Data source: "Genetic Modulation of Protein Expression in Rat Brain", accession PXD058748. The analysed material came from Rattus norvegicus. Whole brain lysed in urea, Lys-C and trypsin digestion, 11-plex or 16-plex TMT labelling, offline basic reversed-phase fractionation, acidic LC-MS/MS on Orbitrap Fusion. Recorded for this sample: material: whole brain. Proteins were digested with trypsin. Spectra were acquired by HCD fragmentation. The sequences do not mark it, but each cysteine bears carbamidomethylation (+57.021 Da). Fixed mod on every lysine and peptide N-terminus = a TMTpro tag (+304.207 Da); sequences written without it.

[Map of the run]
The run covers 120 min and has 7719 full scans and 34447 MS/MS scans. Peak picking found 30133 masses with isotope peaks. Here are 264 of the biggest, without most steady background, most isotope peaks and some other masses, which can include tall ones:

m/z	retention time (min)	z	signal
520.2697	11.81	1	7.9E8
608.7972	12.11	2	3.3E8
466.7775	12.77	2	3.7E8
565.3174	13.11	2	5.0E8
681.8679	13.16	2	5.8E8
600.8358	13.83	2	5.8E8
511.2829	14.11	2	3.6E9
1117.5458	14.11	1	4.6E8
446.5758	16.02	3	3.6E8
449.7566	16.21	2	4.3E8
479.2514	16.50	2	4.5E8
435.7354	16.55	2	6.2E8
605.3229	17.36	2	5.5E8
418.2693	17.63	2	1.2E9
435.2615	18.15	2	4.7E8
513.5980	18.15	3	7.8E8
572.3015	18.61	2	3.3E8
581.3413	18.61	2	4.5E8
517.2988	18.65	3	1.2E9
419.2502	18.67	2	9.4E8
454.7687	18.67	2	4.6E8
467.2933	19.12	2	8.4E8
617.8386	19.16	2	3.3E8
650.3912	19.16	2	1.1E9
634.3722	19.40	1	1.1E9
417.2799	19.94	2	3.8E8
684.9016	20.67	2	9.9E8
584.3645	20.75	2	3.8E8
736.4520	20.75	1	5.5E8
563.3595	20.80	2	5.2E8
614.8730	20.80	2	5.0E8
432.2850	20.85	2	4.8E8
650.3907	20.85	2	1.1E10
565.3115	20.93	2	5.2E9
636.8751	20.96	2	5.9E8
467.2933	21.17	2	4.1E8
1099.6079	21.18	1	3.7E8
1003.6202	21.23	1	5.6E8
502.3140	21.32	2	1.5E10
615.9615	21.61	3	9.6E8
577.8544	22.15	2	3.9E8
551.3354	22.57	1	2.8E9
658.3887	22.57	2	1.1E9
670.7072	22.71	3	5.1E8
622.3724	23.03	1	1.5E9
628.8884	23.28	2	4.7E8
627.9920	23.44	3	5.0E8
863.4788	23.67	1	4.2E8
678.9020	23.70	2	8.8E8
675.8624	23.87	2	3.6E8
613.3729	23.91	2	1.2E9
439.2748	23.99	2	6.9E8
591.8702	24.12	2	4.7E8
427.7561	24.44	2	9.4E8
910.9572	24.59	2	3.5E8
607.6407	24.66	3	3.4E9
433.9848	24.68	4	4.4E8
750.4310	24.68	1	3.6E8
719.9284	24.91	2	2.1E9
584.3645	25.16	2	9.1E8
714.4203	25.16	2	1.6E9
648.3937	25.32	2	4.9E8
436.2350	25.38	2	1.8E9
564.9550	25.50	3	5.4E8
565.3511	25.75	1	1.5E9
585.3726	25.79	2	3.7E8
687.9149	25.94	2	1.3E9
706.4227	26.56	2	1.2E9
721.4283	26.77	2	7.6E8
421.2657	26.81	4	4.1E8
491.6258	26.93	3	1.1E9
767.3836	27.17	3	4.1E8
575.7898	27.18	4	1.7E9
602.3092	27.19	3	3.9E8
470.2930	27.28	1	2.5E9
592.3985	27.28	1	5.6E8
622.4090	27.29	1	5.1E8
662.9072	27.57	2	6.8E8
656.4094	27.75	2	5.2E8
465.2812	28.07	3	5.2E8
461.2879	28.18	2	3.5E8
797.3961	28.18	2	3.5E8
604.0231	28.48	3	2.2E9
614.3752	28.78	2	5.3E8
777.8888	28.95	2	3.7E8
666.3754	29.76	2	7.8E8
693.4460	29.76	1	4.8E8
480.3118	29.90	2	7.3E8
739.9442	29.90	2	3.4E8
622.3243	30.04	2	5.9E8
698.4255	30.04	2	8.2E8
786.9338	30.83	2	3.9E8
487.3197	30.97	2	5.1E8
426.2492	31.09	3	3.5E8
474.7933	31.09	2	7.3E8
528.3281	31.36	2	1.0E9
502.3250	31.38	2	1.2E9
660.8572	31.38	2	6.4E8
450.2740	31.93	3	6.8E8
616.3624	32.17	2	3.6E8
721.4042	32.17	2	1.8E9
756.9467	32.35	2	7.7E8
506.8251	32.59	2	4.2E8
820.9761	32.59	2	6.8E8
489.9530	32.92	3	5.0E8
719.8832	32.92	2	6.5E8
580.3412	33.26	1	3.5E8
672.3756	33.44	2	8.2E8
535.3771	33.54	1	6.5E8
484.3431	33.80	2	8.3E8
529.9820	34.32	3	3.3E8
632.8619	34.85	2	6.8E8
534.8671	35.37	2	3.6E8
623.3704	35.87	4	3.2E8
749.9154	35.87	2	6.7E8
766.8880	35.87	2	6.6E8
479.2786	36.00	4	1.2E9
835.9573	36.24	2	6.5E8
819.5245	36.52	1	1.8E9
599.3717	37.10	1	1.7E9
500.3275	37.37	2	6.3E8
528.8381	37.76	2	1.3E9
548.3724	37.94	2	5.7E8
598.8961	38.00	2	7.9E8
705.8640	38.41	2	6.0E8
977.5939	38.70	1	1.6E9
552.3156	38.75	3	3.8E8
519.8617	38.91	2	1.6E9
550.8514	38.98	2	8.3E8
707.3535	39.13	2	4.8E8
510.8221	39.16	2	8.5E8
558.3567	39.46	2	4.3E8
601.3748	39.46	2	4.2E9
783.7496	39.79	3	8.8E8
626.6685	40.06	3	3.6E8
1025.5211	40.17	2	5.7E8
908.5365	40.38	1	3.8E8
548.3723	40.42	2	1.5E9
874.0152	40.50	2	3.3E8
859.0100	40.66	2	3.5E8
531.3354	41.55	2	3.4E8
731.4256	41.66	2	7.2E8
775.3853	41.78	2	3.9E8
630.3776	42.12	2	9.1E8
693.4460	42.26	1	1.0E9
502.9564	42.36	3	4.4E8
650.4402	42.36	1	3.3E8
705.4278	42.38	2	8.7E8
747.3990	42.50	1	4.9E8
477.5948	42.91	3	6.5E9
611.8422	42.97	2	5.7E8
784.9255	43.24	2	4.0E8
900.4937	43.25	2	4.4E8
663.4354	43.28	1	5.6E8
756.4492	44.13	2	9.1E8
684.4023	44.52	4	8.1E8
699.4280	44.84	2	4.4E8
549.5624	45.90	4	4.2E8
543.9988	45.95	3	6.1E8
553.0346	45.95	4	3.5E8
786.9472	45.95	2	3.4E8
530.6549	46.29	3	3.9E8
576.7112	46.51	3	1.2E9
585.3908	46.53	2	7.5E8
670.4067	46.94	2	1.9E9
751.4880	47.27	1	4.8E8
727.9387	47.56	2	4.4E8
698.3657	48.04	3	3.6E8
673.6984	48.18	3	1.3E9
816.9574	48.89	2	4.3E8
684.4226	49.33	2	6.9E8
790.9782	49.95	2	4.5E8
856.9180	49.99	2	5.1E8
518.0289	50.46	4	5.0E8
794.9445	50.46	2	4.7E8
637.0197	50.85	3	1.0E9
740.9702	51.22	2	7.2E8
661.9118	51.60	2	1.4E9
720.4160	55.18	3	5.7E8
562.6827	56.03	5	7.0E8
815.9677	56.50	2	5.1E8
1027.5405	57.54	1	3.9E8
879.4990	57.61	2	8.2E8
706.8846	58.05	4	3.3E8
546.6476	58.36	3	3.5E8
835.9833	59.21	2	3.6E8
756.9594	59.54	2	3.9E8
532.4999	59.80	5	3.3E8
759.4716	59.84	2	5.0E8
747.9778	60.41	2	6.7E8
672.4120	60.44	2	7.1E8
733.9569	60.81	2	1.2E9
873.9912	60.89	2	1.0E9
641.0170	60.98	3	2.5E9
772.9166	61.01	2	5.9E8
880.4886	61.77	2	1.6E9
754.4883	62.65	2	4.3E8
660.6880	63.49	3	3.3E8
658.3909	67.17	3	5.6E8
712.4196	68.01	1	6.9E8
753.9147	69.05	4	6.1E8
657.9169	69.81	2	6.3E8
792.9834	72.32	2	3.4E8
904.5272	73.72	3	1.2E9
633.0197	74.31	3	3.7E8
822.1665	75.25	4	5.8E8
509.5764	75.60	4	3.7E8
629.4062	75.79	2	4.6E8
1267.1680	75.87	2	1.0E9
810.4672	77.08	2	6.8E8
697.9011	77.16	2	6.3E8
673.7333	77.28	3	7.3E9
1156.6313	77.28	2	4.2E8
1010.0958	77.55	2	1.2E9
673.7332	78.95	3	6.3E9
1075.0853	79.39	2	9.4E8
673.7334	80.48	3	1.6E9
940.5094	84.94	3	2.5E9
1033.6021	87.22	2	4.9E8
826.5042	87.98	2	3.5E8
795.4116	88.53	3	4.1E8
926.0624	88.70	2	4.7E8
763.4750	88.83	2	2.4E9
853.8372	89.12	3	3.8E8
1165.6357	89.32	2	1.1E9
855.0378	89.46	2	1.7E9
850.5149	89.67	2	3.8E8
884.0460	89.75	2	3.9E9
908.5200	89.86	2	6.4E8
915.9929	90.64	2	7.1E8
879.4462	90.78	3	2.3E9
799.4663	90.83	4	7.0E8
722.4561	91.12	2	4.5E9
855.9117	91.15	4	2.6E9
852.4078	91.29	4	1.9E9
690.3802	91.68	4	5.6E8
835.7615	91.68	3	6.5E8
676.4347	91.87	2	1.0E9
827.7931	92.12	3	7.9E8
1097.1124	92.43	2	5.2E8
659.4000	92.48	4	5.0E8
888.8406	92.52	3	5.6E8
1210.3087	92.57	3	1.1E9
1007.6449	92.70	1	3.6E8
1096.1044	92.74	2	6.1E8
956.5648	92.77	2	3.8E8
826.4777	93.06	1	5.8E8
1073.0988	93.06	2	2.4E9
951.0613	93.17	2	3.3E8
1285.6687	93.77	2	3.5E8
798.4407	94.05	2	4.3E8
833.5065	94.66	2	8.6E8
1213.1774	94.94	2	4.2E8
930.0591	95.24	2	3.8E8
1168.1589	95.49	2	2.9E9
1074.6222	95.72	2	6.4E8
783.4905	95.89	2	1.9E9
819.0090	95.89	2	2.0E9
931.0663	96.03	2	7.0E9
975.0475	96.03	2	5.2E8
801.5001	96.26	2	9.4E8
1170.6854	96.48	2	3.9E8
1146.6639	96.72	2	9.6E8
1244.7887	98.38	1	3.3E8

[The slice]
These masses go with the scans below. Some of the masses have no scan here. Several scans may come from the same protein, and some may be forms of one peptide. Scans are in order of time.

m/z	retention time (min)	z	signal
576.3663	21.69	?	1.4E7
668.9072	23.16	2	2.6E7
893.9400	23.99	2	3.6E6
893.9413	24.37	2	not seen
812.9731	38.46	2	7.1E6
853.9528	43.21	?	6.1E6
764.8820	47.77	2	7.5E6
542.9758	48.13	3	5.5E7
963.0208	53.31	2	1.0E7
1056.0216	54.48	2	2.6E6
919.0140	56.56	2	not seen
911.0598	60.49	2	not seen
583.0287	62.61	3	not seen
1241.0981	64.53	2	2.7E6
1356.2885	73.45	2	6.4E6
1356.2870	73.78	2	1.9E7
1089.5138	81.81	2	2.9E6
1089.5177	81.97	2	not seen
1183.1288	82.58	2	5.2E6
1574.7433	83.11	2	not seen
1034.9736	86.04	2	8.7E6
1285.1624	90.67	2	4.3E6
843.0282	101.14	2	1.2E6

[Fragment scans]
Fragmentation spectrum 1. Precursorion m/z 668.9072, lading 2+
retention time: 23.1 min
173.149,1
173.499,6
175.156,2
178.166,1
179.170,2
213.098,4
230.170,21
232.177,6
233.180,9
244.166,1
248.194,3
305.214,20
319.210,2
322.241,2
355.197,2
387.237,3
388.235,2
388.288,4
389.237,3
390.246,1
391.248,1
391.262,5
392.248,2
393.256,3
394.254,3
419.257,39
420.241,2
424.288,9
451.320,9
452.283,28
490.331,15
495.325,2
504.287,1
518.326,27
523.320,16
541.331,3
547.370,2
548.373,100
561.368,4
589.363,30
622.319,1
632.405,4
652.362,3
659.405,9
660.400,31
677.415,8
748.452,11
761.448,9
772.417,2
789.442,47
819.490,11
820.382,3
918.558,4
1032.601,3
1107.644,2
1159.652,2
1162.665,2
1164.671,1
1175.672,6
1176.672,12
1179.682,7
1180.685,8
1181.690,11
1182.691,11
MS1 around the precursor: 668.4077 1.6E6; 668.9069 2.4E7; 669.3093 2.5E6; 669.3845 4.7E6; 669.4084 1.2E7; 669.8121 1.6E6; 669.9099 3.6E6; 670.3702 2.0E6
Peaks accounted for:
451.320 y1
548.373 y2
677.415 y3
748.452 y4
819.490 y5
918.558 y6
419.257 b1
518.326 b2
589.363 b3
660.400 b4
789.442 b5
659.405 y3-H2O
772.417 b5-NH3
391.262 a1
490.331 a2
561.368 a3
632.405 a4
761.448 a5
305.214 whole tag
Ranking: {"NVAAEPK": "secure, 99%"}
Protein: BAG family molecular chaperone regulator 3 (Bag3, A6IA08)

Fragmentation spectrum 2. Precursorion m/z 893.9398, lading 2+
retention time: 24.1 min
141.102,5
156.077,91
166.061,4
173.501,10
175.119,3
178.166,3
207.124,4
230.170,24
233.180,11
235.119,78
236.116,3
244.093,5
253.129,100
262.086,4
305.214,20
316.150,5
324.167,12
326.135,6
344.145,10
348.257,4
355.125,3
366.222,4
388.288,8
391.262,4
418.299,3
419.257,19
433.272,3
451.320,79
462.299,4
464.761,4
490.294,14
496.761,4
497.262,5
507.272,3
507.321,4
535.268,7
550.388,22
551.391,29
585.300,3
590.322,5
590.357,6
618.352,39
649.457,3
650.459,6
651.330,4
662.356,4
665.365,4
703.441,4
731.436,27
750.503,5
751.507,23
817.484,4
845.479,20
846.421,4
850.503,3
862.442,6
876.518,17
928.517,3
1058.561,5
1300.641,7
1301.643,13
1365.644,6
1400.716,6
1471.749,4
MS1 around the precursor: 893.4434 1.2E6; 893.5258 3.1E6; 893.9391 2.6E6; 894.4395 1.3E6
Peaks accounted for:
156.077 y1
253.129 y2
324.167 y3
419.257 b1
490.294 b2
618.352 b3
731.436 b4
845.479 b5
235.119 y2-H2O
928.517 b6-CH4SO
1300.641 b9-CH4SO
391.262 a1
462.299 a2
590.357 a3
703.441 a4
817.484 a5
305.214 whole tag
Ranking: {"NAQLNM[Oxidation]EQDVAPH": "secure, 99%"}
Protein: Nicotinamide phosphoribosyltransferase (Nampt, Q80Z29)

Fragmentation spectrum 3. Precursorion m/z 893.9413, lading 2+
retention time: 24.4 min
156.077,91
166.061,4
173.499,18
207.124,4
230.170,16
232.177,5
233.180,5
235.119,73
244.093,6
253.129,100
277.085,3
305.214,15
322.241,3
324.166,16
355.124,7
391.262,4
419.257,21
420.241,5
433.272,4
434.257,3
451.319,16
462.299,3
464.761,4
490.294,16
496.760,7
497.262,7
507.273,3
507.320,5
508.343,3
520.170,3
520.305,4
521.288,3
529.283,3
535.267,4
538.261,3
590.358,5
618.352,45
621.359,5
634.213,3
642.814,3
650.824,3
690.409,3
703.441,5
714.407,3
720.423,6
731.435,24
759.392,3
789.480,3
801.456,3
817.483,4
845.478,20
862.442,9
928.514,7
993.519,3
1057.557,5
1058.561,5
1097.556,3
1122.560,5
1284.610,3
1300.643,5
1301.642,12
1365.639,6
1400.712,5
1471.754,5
The same precursor as scan 2 and at about the same time. Recurring here: that scan's b1, b2, b3, b4, b5, y1, y2 and y3.
Peaks accounted for:
156.077 y1
253.129 y2
324.166 y3
538.261 y5
419.257 b1
490.294 b2
618.352 b3
731.435 b4
845.478 b5
235.119 y2-H2O
714.407 b4-NH3
928.514 b6-CH4SO
1057.557 b7-CH4SO
1300.643 b9-CH4SO
391.262 a1
462.299 a2
590.358 a3
703.441 a4
817.483 a5
244.093 internal-QD
277.085 internal-M[Oxidation]E
520.170 internal-M[Oxidation]EQD
305.214 whole tag
1058.561 b7-CH4SO M+1
Ranking: {"NAQLNM[Oxidation]EQDVAPH": "secure, 99%"}
Protein: Nicotinamide phosphoribosyltransferase (Nampt, Q80Z29)

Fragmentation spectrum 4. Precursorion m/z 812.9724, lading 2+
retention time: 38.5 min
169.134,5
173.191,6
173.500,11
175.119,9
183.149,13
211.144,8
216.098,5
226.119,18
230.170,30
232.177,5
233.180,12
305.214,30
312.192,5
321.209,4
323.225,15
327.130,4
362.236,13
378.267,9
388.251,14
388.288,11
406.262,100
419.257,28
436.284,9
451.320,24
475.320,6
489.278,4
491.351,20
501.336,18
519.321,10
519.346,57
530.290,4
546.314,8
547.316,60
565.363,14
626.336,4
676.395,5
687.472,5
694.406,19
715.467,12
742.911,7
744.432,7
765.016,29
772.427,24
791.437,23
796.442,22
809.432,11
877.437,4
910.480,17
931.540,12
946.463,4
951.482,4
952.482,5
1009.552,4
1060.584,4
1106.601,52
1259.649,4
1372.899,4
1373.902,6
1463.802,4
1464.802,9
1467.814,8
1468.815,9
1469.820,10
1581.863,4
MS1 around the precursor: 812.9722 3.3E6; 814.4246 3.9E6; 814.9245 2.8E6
Peaks accounted for:
451.320 y1
565.363 y2
694.406 y3
809.432 y4
910.480 y5
1009.552 y6
1106.601 y7
406.262 b1
519.346 b2
715.467 b4
931.540 b6
1060.584 b7
676.395 y3-H2O
501.336 b2-H2O
378.267 a1
491.351 a2
687.472 a4
183.149 internal-IP-CO
211.144 internal-IP
305.214 whole tag
Ranking: {"TIPVTDENK": "secure, 99%"}
Protein: Ubiquitin-protein ligase E3B (Ube3b, A6J202)

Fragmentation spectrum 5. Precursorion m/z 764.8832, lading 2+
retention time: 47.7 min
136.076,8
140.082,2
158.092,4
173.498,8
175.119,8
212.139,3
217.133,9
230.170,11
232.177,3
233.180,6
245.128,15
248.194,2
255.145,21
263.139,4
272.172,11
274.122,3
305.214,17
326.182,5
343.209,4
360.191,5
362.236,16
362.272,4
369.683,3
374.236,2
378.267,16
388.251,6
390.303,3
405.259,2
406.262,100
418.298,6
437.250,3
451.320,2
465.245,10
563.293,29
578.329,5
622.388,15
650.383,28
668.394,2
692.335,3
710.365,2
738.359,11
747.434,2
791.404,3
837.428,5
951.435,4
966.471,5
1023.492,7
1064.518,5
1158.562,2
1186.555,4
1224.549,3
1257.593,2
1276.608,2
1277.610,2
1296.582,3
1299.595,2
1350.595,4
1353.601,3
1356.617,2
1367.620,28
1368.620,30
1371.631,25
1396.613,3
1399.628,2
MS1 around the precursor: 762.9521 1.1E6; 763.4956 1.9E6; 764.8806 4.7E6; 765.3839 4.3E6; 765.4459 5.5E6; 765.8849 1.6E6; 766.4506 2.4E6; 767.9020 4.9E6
Peaks accounted for:
175.119 y1
272.172 y2
343.209 y3
563.293 y5
692.335 y6
791.404 y7
951.435 y8
1064.518 y9
465.245 b1
578.329 b2
738.359 b3
837.428 b4
966.471 b5
1023.492 b6
1186.555 b7
1257.593 b8
158.092 y1-NH3
255.145 y2-NH3
326.182 y3-NH3
437.250 a1
710.365 a3
1158.562 a7
136.076 imm(Y)
305.214 whole tag
Ranking: {"CLCVEGYAPR": "secure, 99%"}
Protein: Prolow-density lipoprotein receptor-related protein 1 (Lrp1, G3V928)

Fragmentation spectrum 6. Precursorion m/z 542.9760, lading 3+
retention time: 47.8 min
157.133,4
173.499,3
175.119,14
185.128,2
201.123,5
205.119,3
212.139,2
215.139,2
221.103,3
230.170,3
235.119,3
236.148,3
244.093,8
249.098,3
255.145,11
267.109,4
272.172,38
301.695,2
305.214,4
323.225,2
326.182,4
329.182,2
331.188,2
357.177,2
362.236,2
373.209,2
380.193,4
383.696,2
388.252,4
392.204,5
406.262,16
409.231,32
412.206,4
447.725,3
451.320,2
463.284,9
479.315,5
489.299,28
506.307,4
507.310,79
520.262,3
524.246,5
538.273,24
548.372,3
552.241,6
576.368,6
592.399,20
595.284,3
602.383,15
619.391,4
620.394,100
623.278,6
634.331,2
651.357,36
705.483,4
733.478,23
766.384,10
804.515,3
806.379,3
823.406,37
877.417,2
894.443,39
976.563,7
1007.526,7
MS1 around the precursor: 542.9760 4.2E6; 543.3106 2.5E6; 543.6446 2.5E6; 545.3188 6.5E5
Peaks accounted for:
175.119 y1
272.172 y2
409.231 y3
205.119 y3++
538.273 y4
651.357 y5
326.182 y5++
766.384 y6
383.696 y6++
823.406 y7
412.206 y7++
894.443 y8
447.725 y8++
1007.526 y9
406.262 b1
507.310 b2
620.394 b3
733.478 b4
804.515 b5
976.563 b7
255.145 y2-NH3
392.204 y3-NH3
520.262 y4-H2O
634.331 y5-NH3
806.379 y7-NH3
877.417 y8-NH3
489.299 b2-H2O
602.383 b3-H2O
479.315 a2
592.399 a3
705.483 a4
157.133 internal-LA-CO
185.128 internal-LA
215.139 internal-TL
235.119 internal-HP
244.093 internal-AGD
249.098 internal-EH-H2O
267.109 internal-EH
357.177 internal-LAGD
380.193 internal-IEH
305.214 whole tag
Ranking: {"TTLLAGDIEHPR": "secure, 99%"}
Protein: Prolow-density lipoprotein receptor-related protein 1 (Lrp1, G3V928)

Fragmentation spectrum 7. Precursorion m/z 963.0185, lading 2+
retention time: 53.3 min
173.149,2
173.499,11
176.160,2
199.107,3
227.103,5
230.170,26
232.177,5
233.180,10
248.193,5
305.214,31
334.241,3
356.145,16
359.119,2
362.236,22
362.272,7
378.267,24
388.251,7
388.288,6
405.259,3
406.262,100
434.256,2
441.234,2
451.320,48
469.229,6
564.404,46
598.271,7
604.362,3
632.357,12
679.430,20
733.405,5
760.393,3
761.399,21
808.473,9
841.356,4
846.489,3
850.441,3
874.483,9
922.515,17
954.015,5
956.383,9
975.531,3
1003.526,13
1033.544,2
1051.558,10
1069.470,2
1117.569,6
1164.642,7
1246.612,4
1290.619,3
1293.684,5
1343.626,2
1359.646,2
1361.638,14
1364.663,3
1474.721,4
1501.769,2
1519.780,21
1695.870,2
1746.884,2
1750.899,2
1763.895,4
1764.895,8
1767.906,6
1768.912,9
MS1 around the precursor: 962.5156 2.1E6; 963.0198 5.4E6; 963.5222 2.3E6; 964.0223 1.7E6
Peaks accounted for:
451.320 y1
564.404 y2
679.430 y3
808.473 y4
922.515 y5
1051.558 y6
1164.642 y7
1293.684 y8
1519.780 y10
760.393 y10++
406.262 b1
632.357 b3
761.399 b4
874.483 b5
1003.526 b6
1117.569 b7
1246.612 b8
1361.638 b9
1474.721 b10
1033.544 y6-H2O
1501.769 y10-H2O
1343.626 b9-H2O
378.267 a1
604.362 a3
733.405 a4
846.489 a5
975.531 a6
954.015 precursor-H2O++
199.107 internal-PE-CO
227.103 internal-PE
356.145 internal-PEE
359.119 internal-NED
469.229 internal-PEEL
598.271 internal-PEELE
305.214 whole tag
Ranking: {"TPEELENEDLK": "secure, 99%"}
Protein: SEC14-like protein 1 (Sec14l1, A6HL08)

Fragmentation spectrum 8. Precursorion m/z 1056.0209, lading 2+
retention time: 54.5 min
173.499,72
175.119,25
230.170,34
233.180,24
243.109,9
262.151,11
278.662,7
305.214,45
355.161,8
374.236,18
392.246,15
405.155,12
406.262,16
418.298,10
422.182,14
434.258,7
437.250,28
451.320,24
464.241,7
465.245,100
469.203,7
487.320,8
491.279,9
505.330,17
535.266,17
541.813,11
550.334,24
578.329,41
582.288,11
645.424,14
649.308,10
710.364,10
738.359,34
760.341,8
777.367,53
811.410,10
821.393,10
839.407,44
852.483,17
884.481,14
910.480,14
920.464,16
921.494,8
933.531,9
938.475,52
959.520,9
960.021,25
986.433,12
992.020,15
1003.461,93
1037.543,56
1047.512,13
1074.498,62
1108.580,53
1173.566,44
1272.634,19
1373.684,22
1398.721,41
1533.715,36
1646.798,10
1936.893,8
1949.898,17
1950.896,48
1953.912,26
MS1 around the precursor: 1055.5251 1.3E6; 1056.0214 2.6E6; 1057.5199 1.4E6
Peaks accounted for:
175.119 y1
262.151 y2
422.182 y3
535.266 y4
649.308 y5
777.367 y6
1003.461 y8
1074.498 y9
1173.566 y10
1272.634 y11
1373.684 y12
1533.715 y13
1646.798 y14
465.245 b1
578.329 b2
738.359 b3
839.407 b4
938.475 b5
1037.543 b6
1108.580 b7
405.155 y3-NH3
760.341 y6-NH3
986.433 y8-NH3
821.393 b4-H2O
920.464 b5-H2O
437.250 a1
550.334 a2
710.364 a3
811.410 a4
910.480 a5
1047.512 precursor-NH3++
243.109 internal-QN
355.161 internal-PEQ
469.203 internal-PEQN
582.288 internal-PEQNL
305.214 whole tag
Ranking: {"CICTVVAPEQNLCSR": "secure, 99%"}
Protein: Noelin-3 (Olfm3, P63057)

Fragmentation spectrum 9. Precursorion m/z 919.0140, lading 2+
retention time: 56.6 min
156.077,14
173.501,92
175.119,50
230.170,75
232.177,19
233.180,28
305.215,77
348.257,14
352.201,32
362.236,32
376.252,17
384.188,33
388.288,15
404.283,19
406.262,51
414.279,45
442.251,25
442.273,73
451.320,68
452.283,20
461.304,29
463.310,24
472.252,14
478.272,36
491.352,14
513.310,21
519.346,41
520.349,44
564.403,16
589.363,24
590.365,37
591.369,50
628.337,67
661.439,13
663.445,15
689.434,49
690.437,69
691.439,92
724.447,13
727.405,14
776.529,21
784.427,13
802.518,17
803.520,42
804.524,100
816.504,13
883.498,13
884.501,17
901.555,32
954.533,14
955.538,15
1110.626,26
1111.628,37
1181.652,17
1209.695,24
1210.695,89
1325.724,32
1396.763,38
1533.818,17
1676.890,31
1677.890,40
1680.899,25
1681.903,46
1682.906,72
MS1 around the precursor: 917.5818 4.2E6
Peaks accounted for:
175.119 y1
472.252 y4
442.251 y8++
1110.626 y11
1209.695 y12
442.273 b1
513.310 b2
628.337 b3
727.405 b4
784.427 b5
883.498 b6
954.533 b7
384.188 y3-NH3
414.279 a1
305.215 whole tag
955.538 b7 M+1
Ranking: {"HADVGVALLANAPER": "secure, 99%"}
Protein: Endoplasmic reticulum transmembrane helix translocase (Atp13a1, A6KAB6)

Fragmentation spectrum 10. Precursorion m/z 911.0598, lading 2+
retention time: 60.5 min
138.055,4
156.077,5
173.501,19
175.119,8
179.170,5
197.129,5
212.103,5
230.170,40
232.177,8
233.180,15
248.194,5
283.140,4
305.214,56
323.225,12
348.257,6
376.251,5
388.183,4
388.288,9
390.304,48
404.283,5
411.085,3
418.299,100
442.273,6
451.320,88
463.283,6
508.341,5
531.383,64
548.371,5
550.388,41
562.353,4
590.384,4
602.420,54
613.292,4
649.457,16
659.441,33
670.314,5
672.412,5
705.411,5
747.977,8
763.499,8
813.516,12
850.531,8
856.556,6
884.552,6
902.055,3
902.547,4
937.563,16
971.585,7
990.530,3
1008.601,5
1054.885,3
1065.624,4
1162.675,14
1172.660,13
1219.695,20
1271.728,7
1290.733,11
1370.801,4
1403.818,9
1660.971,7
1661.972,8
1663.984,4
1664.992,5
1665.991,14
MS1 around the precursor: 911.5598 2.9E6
Peaks accounted for:
451.320 y1
550.388 y2
649.457 y3
763.499 y4
850.531 y5
937.563 y6
1008.601 y7
1065.624 y8
1162.675 y9
1219.695 y10
1290.733 y11
1403.818 y12
418.299 b1
531.383 b2
602.420 b3
659.441 b4
813.516 b6
884.552 b7
971.585 b8
1172.660 b10
1271.728 b11
1370.801 b12
390.304 a1
856.556 a7
902.055 precursor-H2O++
902.547 precursor-NH3++
212.103 internal-GPG
283.140 internal-AGPG
388.183 internal-SSNV
305.214 whole tag
Ranking: {"ILAGPGASSNVVK": "secure, 99%"}
Protein: von Willebrand factor (Vwf, F1M957)

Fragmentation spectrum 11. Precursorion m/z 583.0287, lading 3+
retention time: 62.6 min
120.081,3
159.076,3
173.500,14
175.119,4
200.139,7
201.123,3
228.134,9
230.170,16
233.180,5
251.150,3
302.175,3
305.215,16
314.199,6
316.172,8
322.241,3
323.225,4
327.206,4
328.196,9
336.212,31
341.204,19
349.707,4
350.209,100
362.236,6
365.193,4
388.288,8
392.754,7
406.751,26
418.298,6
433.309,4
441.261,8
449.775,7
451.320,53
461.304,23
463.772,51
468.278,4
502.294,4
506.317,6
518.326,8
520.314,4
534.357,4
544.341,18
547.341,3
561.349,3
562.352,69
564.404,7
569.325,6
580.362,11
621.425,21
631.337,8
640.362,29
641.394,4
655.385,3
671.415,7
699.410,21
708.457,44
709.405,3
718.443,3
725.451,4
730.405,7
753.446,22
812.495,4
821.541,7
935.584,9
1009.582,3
Peaks accounted for:
451.320 y1
564.404 y2
621.425 y3
708.457 y4
821.541 y5
935.584 y6
362.236 b1
461.304 b2
562.352 b3
699.410 b4
350.209 b4++
812.495 b5
406.751 b5++
463.772 b6++
520.314 b7++
544.341 b3-H2O
341.204 b4-H2O++
433.309 a2
534.357 a3
671.415 a4
200.139 internal-LN-CO
201.123 internal-VT
228.134 internal-LN
251.150 internal-HL
365.193 internal-HLN
305.215 whole tag
Ranking: {"GVTHLNISGLK": "secure, 99%"}
Protein: Prolow-density lipoprotein receptor-related protein 1 (Lrp1, G3V928)

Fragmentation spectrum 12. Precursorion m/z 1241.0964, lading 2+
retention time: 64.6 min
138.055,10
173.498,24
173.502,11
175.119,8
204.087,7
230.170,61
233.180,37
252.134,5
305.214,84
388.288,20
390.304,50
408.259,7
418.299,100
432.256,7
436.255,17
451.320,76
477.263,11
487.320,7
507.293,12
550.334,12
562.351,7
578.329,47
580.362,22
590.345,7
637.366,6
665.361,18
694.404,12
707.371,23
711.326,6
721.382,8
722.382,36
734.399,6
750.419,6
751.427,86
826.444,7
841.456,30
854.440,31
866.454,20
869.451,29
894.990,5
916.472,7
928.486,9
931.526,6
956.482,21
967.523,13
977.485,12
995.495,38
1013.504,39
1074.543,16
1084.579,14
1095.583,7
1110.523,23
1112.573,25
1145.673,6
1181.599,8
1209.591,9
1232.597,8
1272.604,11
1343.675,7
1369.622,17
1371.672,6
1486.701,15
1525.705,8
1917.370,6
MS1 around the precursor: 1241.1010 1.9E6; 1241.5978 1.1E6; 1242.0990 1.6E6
Peaks accounted for:
451.320 y1
580.362 y2
694.404 y3
751.427 y4
866.454 y5
995.495 y6
1110.523 y7
1209.591 y8
1369.622 y9
1525.705 y11
418.299 b1
578.329 b2
665.361 b3
722.382 b4
869.451 b5
956.482 b6
1013.504 b7
1112.573 b8
1272.604 b9
1371.672 b10
1486.701 b11
562.351 y2-H2O
734.399 y4-NH3
977.485 y6-H2O
390.304 a1
550.334 a2
637.366 a3
841.456 a5
928.486 a6
1084.579 a8
1343.675 a10
305.214 whole tag
Ranking: {"LCSGFSGVCVDEDGNEK": "secure, 99%"}
Protein: von Willebrand factor (Vwf, F1M957)

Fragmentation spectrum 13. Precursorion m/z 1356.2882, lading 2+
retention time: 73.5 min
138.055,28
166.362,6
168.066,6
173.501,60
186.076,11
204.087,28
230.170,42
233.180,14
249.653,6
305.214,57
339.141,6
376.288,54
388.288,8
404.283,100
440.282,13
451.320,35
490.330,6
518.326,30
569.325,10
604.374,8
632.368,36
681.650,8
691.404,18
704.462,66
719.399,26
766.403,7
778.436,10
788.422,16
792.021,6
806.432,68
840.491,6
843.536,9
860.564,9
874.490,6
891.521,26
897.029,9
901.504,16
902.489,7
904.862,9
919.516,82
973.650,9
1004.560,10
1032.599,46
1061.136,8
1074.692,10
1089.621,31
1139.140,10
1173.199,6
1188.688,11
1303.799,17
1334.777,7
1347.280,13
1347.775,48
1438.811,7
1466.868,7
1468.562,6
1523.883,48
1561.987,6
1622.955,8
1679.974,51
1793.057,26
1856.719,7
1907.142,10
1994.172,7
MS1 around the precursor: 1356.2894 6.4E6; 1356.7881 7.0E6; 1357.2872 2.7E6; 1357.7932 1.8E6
Peaks accounted for:
451.320 y1
704.462 y4
860.564 y5
973.650 y6
1074.692 y7
1303.799 y9
1466.868 y10
1523.883 y11
1622.955 y12
1679.974 y13
840.491 y13++
1793.057 y14
897.029 y14++
404.283 b1
518.326 b2
632.368 b3
719.399 b4
806.432 b5
919.516 b6
1032.599 b7
1089.621 b8
1188.688 b9
1004.560 b16++
843.536 y5-NH3
788.422 b5-H2O
901.504 b6-H2O
902.489 b6-NH3
376.288 a1
490.330 a2
604.374 a3
691.404 a4
778.436 a5
891.521 a6
1347.280 precursor-H2O++
1347.775 precursor-NH3++
305.214 whole tag
Ranking: {"VNNSSLIGVGYTQTLRPGVK": "secure, 99%"}
Protein: Non-selective voltage-gated ion channel VDAC2 (Vdac2, P81155)

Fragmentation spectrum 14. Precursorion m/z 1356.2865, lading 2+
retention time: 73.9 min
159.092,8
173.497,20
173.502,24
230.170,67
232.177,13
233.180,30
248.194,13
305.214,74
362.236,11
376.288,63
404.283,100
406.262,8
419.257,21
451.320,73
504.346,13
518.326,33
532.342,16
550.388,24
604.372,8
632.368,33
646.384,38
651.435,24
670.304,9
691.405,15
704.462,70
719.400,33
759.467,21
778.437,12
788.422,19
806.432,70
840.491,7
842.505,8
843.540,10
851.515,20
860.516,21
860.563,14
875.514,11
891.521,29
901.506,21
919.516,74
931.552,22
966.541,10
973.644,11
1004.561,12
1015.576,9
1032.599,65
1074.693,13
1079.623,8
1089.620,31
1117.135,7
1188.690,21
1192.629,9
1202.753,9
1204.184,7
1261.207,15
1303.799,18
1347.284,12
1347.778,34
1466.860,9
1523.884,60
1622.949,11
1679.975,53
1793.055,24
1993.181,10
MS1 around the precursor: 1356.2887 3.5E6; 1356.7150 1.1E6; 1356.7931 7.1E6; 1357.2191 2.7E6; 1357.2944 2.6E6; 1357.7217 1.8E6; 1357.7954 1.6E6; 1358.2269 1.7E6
Same precursor as scan 13 and at about the same time. Shared peaks include that scan's y7, y9, y10, y11, y12, y13, y13++ and y14.
Peaks accounted for:
451.320 y1
550.388 y2
704.462 y4
860.563 y5
973.644 y6
1074.693 y7
1202.753 y8
1303.799 y9
1466.860 y10
1523.884 y11
1622.949 y12
1679.975 y13
840.491 y13++
1793.055 y14
1993.181 y16
404.283 b1
518.326 b2
632.368 b3
719.400 b4
806.432 b5
919.516 b6
1032.599 b7
1089.620 b8
1188.690 b9
1004.561 b16++
843.540 y5-NH3
788.422 b5-H2O
901.506 b6-H2O
1015.576 b7-NH3
376.288 a1
604.372 a3
691.405 a4
778.437 a5
891.521 a6
1347.284 precursor-H2O++
1347.778 precursor-NH3++
305.214 whole tag
Ranking: {"VNNSSLIGVGYTQTLRPGVK": "secure, 99%"}
Protein: Non-selective voltage-gated ion channel VDAC2 (Vdac2, P81155)

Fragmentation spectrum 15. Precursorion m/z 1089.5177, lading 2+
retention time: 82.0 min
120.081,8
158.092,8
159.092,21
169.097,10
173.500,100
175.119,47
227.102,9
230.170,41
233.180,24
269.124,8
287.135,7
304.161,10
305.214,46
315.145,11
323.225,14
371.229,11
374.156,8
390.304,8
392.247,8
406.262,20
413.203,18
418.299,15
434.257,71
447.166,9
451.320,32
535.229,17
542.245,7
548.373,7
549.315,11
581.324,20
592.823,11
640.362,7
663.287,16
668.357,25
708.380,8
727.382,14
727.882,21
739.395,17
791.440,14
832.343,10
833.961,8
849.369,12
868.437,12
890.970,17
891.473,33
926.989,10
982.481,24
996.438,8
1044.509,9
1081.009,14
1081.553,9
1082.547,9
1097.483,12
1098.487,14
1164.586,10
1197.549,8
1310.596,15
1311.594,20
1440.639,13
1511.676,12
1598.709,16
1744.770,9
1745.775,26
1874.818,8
Peaks accounted for:
175.119 y1
304.161 y2
535.229 y4
663.287 y5
849.369 y6
996.438 y7
1097.483 y8
1310.596 y10
1744.770 y14
434.257 b1
581.324 b2
668.357 b3
739.395 b4
868.437 b5
982.481 b6
1081.553 b7
158.092 y1-NH3
287.135 y2-NH3
447.166 y3-NH3
832.343 y6-NH3
1164.586 b8-H2O
406.262 a1
640.362 a3
1081.009 precursor-NH3++
120.081 imm(F)
159.092 imm(W)
305.214 whole tag
1082.547 b7 M+1
1098.487 y8 M+1
1311.594 y10 M+1
Ranking: {"EFSAENVTFWQACER": "secure, 99%"}
Protein: Regulator of G-protein signaling 14 (Rgs14, O08773)

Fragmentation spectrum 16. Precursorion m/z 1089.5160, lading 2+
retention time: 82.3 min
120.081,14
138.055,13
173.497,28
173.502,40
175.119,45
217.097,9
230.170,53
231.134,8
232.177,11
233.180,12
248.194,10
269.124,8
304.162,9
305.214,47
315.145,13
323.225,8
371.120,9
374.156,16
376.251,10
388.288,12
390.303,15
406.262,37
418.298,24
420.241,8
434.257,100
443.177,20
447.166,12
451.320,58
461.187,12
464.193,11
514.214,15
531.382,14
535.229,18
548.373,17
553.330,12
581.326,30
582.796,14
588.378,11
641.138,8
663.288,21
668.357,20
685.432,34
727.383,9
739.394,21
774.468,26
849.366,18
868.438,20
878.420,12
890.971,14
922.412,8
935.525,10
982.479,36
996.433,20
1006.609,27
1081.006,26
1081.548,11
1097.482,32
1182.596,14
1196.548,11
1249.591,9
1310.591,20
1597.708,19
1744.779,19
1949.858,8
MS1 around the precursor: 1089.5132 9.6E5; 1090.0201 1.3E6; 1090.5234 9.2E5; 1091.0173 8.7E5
The same precursor as scan 15 and at about the same time. Recurring here: that scan's y2, y4, y5, y6, y7, y8, y10 and y14.
Peaks accounted for:
175.119 y1
304.162 y2
464.193 y3
535.229 y4
663.288 y5
849.366 y6
996.433 y7
1097.482 y8
1196.548 y9
1310.591 y10
1597.708 y13
1744.779 y14
434.257 b1
581.326 b2
668.357 b3
739.394 b4
868.438 b5
982.479 b6
1081.548 b7
1182.596 b8
447.166 y3-NH3
406.262 a1
553.330 a2
1081.006 precursor-NH3++
315.145 internal-WQ
120.081 imm(F)
305.214 whole tag
Ranking: {"EFSAENVTFWQACER": "secure, 99%"}
Protein: Regulator of G-protein signaling 14 (Rgs14, O08773)

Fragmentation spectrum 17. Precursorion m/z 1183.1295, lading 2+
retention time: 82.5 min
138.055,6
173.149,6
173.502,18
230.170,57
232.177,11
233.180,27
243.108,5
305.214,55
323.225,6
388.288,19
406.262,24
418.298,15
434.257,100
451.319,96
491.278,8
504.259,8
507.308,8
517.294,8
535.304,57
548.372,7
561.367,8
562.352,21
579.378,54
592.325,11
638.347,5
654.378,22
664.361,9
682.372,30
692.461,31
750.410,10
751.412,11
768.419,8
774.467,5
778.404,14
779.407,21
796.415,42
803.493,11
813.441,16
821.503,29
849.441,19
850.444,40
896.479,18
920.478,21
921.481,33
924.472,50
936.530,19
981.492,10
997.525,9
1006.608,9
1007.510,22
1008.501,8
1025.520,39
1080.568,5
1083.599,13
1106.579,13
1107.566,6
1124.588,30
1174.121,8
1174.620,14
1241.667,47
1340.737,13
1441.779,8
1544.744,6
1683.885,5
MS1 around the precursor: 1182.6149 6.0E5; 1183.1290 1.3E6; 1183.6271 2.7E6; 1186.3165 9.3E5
Peaks accounted for:
451.319 y1
579.378 y2
692.461 y3
821.503 y4
936.530 y5
1083.599 y6
1241.667 y8
1340.737 y9
1441.779 y10
1683.885 y12
434.257 b1
535.304 b2
682.372 b3
796.415 b4
924.472 b5
1025.520 b6
1124.588 b7
1544.744 b11
561.367 y2-H2O
562.352 y2-NH3
803.493 y4-H2O
517.294 b2-H2O
664.361 b3-H2O
778.404 b4-H2O
1007.510 b6-H2O
1008.501 b6-NH3
1106.579 b7-H2O
1107.566 b7-NH3
406.262 a1
507.308 a2
654.378 a3
768.419 a4
896.479 a5
997.525 a6
1174.121 precursor-H2O++
1174.620 precursor-NH3++
243.108 internal-NQ
305.214 whole tag
Ranking: {"ETFNQTVGTFDELQK": "secure, 99%"}
Protein: cGMP-dependent protein kinase 2 (Prkg2, Q64595)

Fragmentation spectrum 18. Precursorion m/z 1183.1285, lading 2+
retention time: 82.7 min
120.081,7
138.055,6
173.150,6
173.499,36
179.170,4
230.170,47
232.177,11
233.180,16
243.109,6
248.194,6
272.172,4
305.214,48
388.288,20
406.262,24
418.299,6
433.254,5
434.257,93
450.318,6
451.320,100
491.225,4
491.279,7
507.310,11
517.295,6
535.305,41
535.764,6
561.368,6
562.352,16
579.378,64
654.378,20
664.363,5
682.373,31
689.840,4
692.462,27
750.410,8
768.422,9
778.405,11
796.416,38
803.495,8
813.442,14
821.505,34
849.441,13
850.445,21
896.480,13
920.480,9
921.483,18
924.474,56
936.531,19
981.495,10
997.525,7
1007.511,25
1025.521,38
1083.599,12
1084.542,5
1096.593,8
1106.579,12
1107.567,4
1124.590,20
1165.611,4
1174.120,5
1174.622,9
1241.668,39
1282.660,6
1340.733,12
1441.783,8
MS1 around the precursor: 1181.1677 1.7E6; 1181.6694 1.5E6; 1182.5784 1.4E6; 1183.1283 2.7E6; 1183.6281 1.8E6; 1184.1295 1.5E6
The same precursor as scan 17 and at about the same time. Shared peaks include that scan's y2, y3, y4, y5, y6, y8, y9 and y10.
Peaks accounted for:
451.320 y1
579.378 y2
692.462 y3
821.505 y4
936.531 y5
1083.599 y6
1241.668 y8
1340.733 y9
1441.783 y10
434.257 b1
535.305 b2
682.373 b3
796.416 b4
924.474 b5
1025.521 b6
1124.590 b7
1282.660 b9
561.368 y2-H2O
562.352 y2-NH3
803.495 y4-H2O
517.295 b2-H2O
664.363 b3-H2O
778.405 b4-H2O
1007.511 b6-H2O
1106.579 b7-H2O
1107.567 b7-NH3
406.262 a1
507.310 a2
654.378 a3
768.422 a4
896.480 a5
997.525 a6
1096.593 a7
1174.120 precursor-H2O++
1174.622 precursor-NH3++
243.109 internal-NQ
491.225 internal-TFNQ
120.081 imm(F)
305.214 whole tag
Ranking: {"ETFNQTVGTFDELQK": "secure, 99%"}
Protein: cGMP-dependent protein kinase 2 (Prkg2, Q64595)

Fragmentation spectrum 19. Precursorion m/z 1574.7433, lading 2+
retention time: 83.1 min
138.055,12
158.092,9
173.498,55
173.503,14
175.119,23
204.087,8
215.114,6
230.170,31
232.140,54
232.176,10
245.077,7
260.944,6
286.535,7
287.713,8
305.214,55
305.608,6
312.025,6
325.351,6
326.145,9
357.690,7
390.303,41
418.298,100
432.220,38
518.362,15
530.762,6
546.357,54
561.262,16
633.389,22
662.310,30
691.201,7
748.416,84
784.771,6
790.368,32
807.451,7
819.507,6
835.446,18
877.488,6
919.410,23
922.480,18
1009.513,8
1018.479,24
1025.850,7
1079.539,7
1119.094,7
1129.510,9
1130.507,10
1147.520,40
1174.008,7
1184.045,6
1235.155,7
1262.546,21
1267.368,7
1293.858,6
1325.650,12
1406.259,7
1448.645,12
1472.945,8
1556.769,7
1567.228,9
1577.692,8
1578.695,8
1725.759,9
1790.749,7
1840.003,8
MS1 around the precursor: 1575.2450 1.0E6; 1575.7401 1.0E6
Peaks accounted for:
175.119 y1
232.140 y2
432.220 y4
561.262 y5
662.310 y6
790.368 y7
919.410 y8
1018.479 y9
1147.520 y10
1262.546 y11
1448.645 y13
1577.692 y14
418.298 b1
546.357 b2
633.389 b3
748.416 b4
835.446 b5
922.480 b6
1009.513 b7
1325.650 b10
158.092 y1-NH3
215.114 y2-NH3
1129.510 y10-H2O
390.303 a1
518.362 a2
807.451 a5
245.077 internal-DE
305.214 whole tag
1130.507 y10-H2O M+1
1578.695 y14 M+1
Ranking: {"LQSDSSSSTQVFESVDEVEQTEAEGR": "secure, 99%"}
Protein: Small G protein signaling modulator 1 (Sgsm1, A0A8I6A6E1)

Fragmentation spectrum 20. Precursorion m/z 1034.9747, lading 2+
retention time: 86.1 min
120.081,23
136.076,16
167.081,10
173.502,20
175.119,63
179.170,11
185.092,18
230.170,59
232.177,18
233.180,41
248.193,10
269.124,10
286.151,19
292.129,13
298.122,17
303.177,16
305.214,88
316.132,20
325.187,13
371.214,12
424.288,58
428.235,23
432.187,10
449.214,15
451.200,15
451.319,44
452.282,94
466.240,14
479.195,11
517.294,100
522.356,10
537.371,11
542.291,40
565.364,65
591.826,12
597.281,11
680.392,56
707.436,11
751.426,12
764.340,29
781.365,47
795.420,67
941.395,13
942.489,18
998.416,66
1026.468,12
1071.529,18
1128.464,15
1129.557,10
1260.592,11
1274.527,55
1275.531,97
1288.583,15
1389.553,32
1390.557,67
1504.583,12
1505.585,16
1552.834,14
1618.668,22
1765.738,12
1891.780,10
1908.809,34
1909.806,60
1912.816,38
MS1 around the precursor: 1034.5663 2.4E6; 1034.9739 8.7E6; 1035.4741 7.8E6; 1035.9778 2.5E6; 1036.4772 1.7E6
Peaks accounted for:
175.119 y1
303.177 y2
466.240 y3
597.281 y4
781.365 y6
941.395 y7
998.416 y8
1274.527 y10
1389.553 y11
1504.583 y12
452.282 b1
565.364 b2
680.392 b3
795.420 b4
942.489 b5
1071.529 b6
1288.583 b8
286.151 y2-NH3
449.214 y3-NH3
764.340 y6-NH3
424.288 a1
537.371 a2
1260.592 a8
1026.468 precursor-NH3++
167.081 internal-PS-H2O
185.092 internal-PS
292.129 internal-YQ
298.122 internal-PSM-H2O
316.132 internal-PSM
479.195 internal-PSMY
120.081 imm(F)
136.076 imm(Y)
305.214 whole tag
1505.585 y12 M+1
Ranking: {"FLDDFEGCPSMYQR": "secure, 99%"}
Protein: Gamma-glutamylaminecyclotransferase (Ggact, Q4KM86)

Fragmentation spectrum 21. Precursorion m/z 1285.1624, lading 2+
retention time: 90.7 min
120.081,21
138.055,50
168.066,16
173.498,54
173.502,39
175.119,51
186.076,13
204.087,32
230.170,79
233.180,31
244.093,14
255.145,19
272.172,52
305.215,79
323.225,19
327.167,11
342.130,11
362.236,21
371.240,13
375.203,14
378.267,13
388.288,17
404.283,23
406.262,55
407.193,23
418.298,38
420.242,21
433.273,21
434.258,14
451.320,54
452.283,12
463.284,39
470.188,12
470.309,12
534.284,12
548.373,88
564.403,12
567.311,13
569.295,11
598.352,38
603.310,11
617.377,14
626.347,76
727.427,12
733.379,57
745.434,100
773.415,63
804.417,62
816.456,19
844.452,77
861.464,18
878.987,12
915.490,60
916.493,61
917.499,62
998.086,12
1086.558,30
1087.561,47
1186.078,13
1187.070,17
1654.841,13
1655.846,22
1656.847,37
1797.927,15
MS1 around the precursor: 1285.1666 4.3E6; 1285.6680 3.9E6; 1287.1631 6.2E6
Peaks accounted for:
175.119 y1
272.172 y2
371.240 y3
470.309 y4
617.377 y5
745.434 y6
1086.558 y9
1654.841 y14
406.262 b1
463.284 b2
626.347 b3
773.415 b4
844.452 b5
915.490 b6
255.145 y2-NH3
378.267 a1
598.352 a3
816.456 a5
327.167 internal-PTQ
342.130 internal-PED
375.203 internal-QFV
470.188 internal-PEDQ
569.295 internal-PTQLE
120.081 imm(F)
305.215 whole tag
916.493 b6 M+1
917.499 b6 M+2
1655.846 y14 M+1
1656.847 y14 M+2
Ranking: {"TGYFAAPTQLEPEDQFVVPR": "secure, 99%"}
Protein: PH domain leucine-rich repeat-containing protein phosphatase 2 (Phlpp2, D4A254)

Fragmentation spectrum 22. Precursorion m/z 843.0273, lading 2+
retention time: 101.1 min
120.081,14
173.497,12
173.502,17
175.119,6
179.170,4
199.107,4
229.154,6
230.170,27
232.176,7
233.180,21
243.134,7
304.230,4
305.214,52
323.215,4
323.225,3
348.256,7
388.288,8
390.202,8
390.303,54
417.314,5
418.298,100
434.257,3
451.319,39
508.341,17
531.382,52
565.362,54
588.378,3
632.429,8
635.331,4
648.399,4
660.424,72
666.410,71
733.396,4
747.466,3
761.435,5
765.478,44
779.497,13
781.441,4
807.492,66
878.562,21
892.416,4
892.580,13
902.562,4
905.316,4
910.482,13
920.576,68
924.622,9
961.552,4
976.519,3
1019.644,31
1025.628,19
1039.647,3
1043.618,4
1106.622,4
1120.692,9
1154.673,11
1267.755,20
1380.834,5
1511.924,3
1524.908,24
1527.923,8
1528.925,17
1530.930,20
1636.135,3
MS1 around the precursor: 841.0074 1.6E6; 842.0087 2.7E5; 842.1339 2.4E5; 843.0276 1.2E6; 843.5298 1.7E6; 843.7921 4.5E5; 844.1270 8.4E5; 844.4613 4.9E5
Peaks accounted for:
451.319 y1
508.341 y2
565.362 y3
666.410 y4
765.478 y5
878.562 y6
1025.628 y7
1154.673 y8
1267.755 y9
418.298 b1
531.382 b2
660.424 b3
807.492 b4
920.576 b5
1019.644 b6
1120.692 b7
648.399 y4-H2O
747.466 y5-H2O
902.562 b5-H2O
390.303 a1
632.429 a3
779.497 a4
892.580 a5
243.134 internal-LE
390.202 internal-LEF
120.081 imm(F)
305.214 whole tag
Ranking: {"ILEFLVTGGK": "secure, 99%"}
Protein: Solute carrier family 43, member 1 (Slc43a1, A0A8I6A4J7)
Likely interfering peptide: ILDDVTIPLLLR, 2+, precursor 843.03. Ions: y1 175.119, b4 761.435, y8 924.622, b6 961.552, y9 1039.647

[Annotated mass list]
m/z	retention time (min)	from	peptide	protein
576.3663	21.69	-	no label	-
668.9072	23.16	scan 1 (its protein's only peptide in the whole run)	NVAAEPK	Bag3 (rests on one peptide)
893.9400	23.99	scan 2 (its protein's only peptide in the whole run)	NAQLNM[Oxidation]EQDVAPH	Nampt (rests on one peptide)
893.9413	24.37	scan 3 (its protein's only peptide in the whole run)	NAQLNM[Oxidation]EQDVAPH	Nampt (rests on one peptide)
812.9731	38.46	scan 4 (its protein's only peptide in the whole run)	TIPVTDENK	Ube3b (rests on one peptide)
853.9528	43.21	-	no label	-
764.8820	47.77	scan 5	CLCVEGYAPR	Lrp1
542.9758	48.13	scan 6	TTLLAGDIEHPR	Lrp1
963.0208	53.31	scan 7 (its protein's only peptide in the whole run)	TPEELENEDLK	Sec14l1 (rests on one peptide)
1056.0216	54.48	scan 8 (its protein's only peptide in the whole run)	CICTVVAPEQNLCSR	Olfm3 (rests on one peptide)
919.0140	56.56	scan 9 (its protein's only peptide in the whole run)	HADVGVALLANAPER	Atp13a1 (rests on one peptide)
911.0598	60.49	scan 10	ILAGPGASSNVVK	Vwf
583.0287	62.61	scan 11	GVTHLNISGLK	Lrp1
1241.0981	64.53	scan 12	LCSGFSGVCVDEDGNEK	Vwf
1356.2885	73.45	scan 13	VNNSSLIGVGYTQTLRPGVK	Vdac2
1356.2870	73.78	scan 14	VNNSSLIGVGYTQTLRPGVK	Vdac2
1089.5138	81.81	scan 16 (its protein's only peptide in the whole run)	EFSAENVTFWQACER	Rgs14 (rests on one peptide)
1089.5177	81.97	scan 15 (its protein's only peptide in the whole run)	EFSAENVTFWQACER	Rgs14 (rests on one peptide)
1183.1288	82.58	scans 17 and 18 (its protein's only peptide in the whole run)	ETFNQTVGTFDELQK	Prkg2 (rests on one peptide)
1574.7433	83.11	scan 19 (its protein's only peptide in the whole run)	LQSDSSSSTQVFESVDEVEQTEAEGR	Sgsm1 (rests on one peptide)
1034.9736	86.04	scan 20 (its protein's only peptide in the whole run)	FLDDFEGCPSMYQR	Ggact (rests on one peptide)
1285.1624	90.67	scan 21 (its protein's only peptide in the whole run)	TGYFAAPTQLEPEDQFVVPR	Phlpp2 (rests on one peptide)
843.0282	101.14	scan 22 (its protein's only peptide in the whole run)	ILEFLVTGGK	Slc43a1 (rests on one peptide)

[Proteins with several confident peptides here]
- Scans 5, 6 and 11: 3 peptides of Prolow-density lipoprotein receptor-related protein 1 (Lrp1, G3V928). These scans cover residues 1380-1391, 3006-3015 and 3949-3959 of its 4545 residues.
- Scans 10 and 12: 2 peptides of von Willebrand factor (Vwf, F1M957). These scans cover residues 1838-1850 and 1871-1887 of its 2812 residues.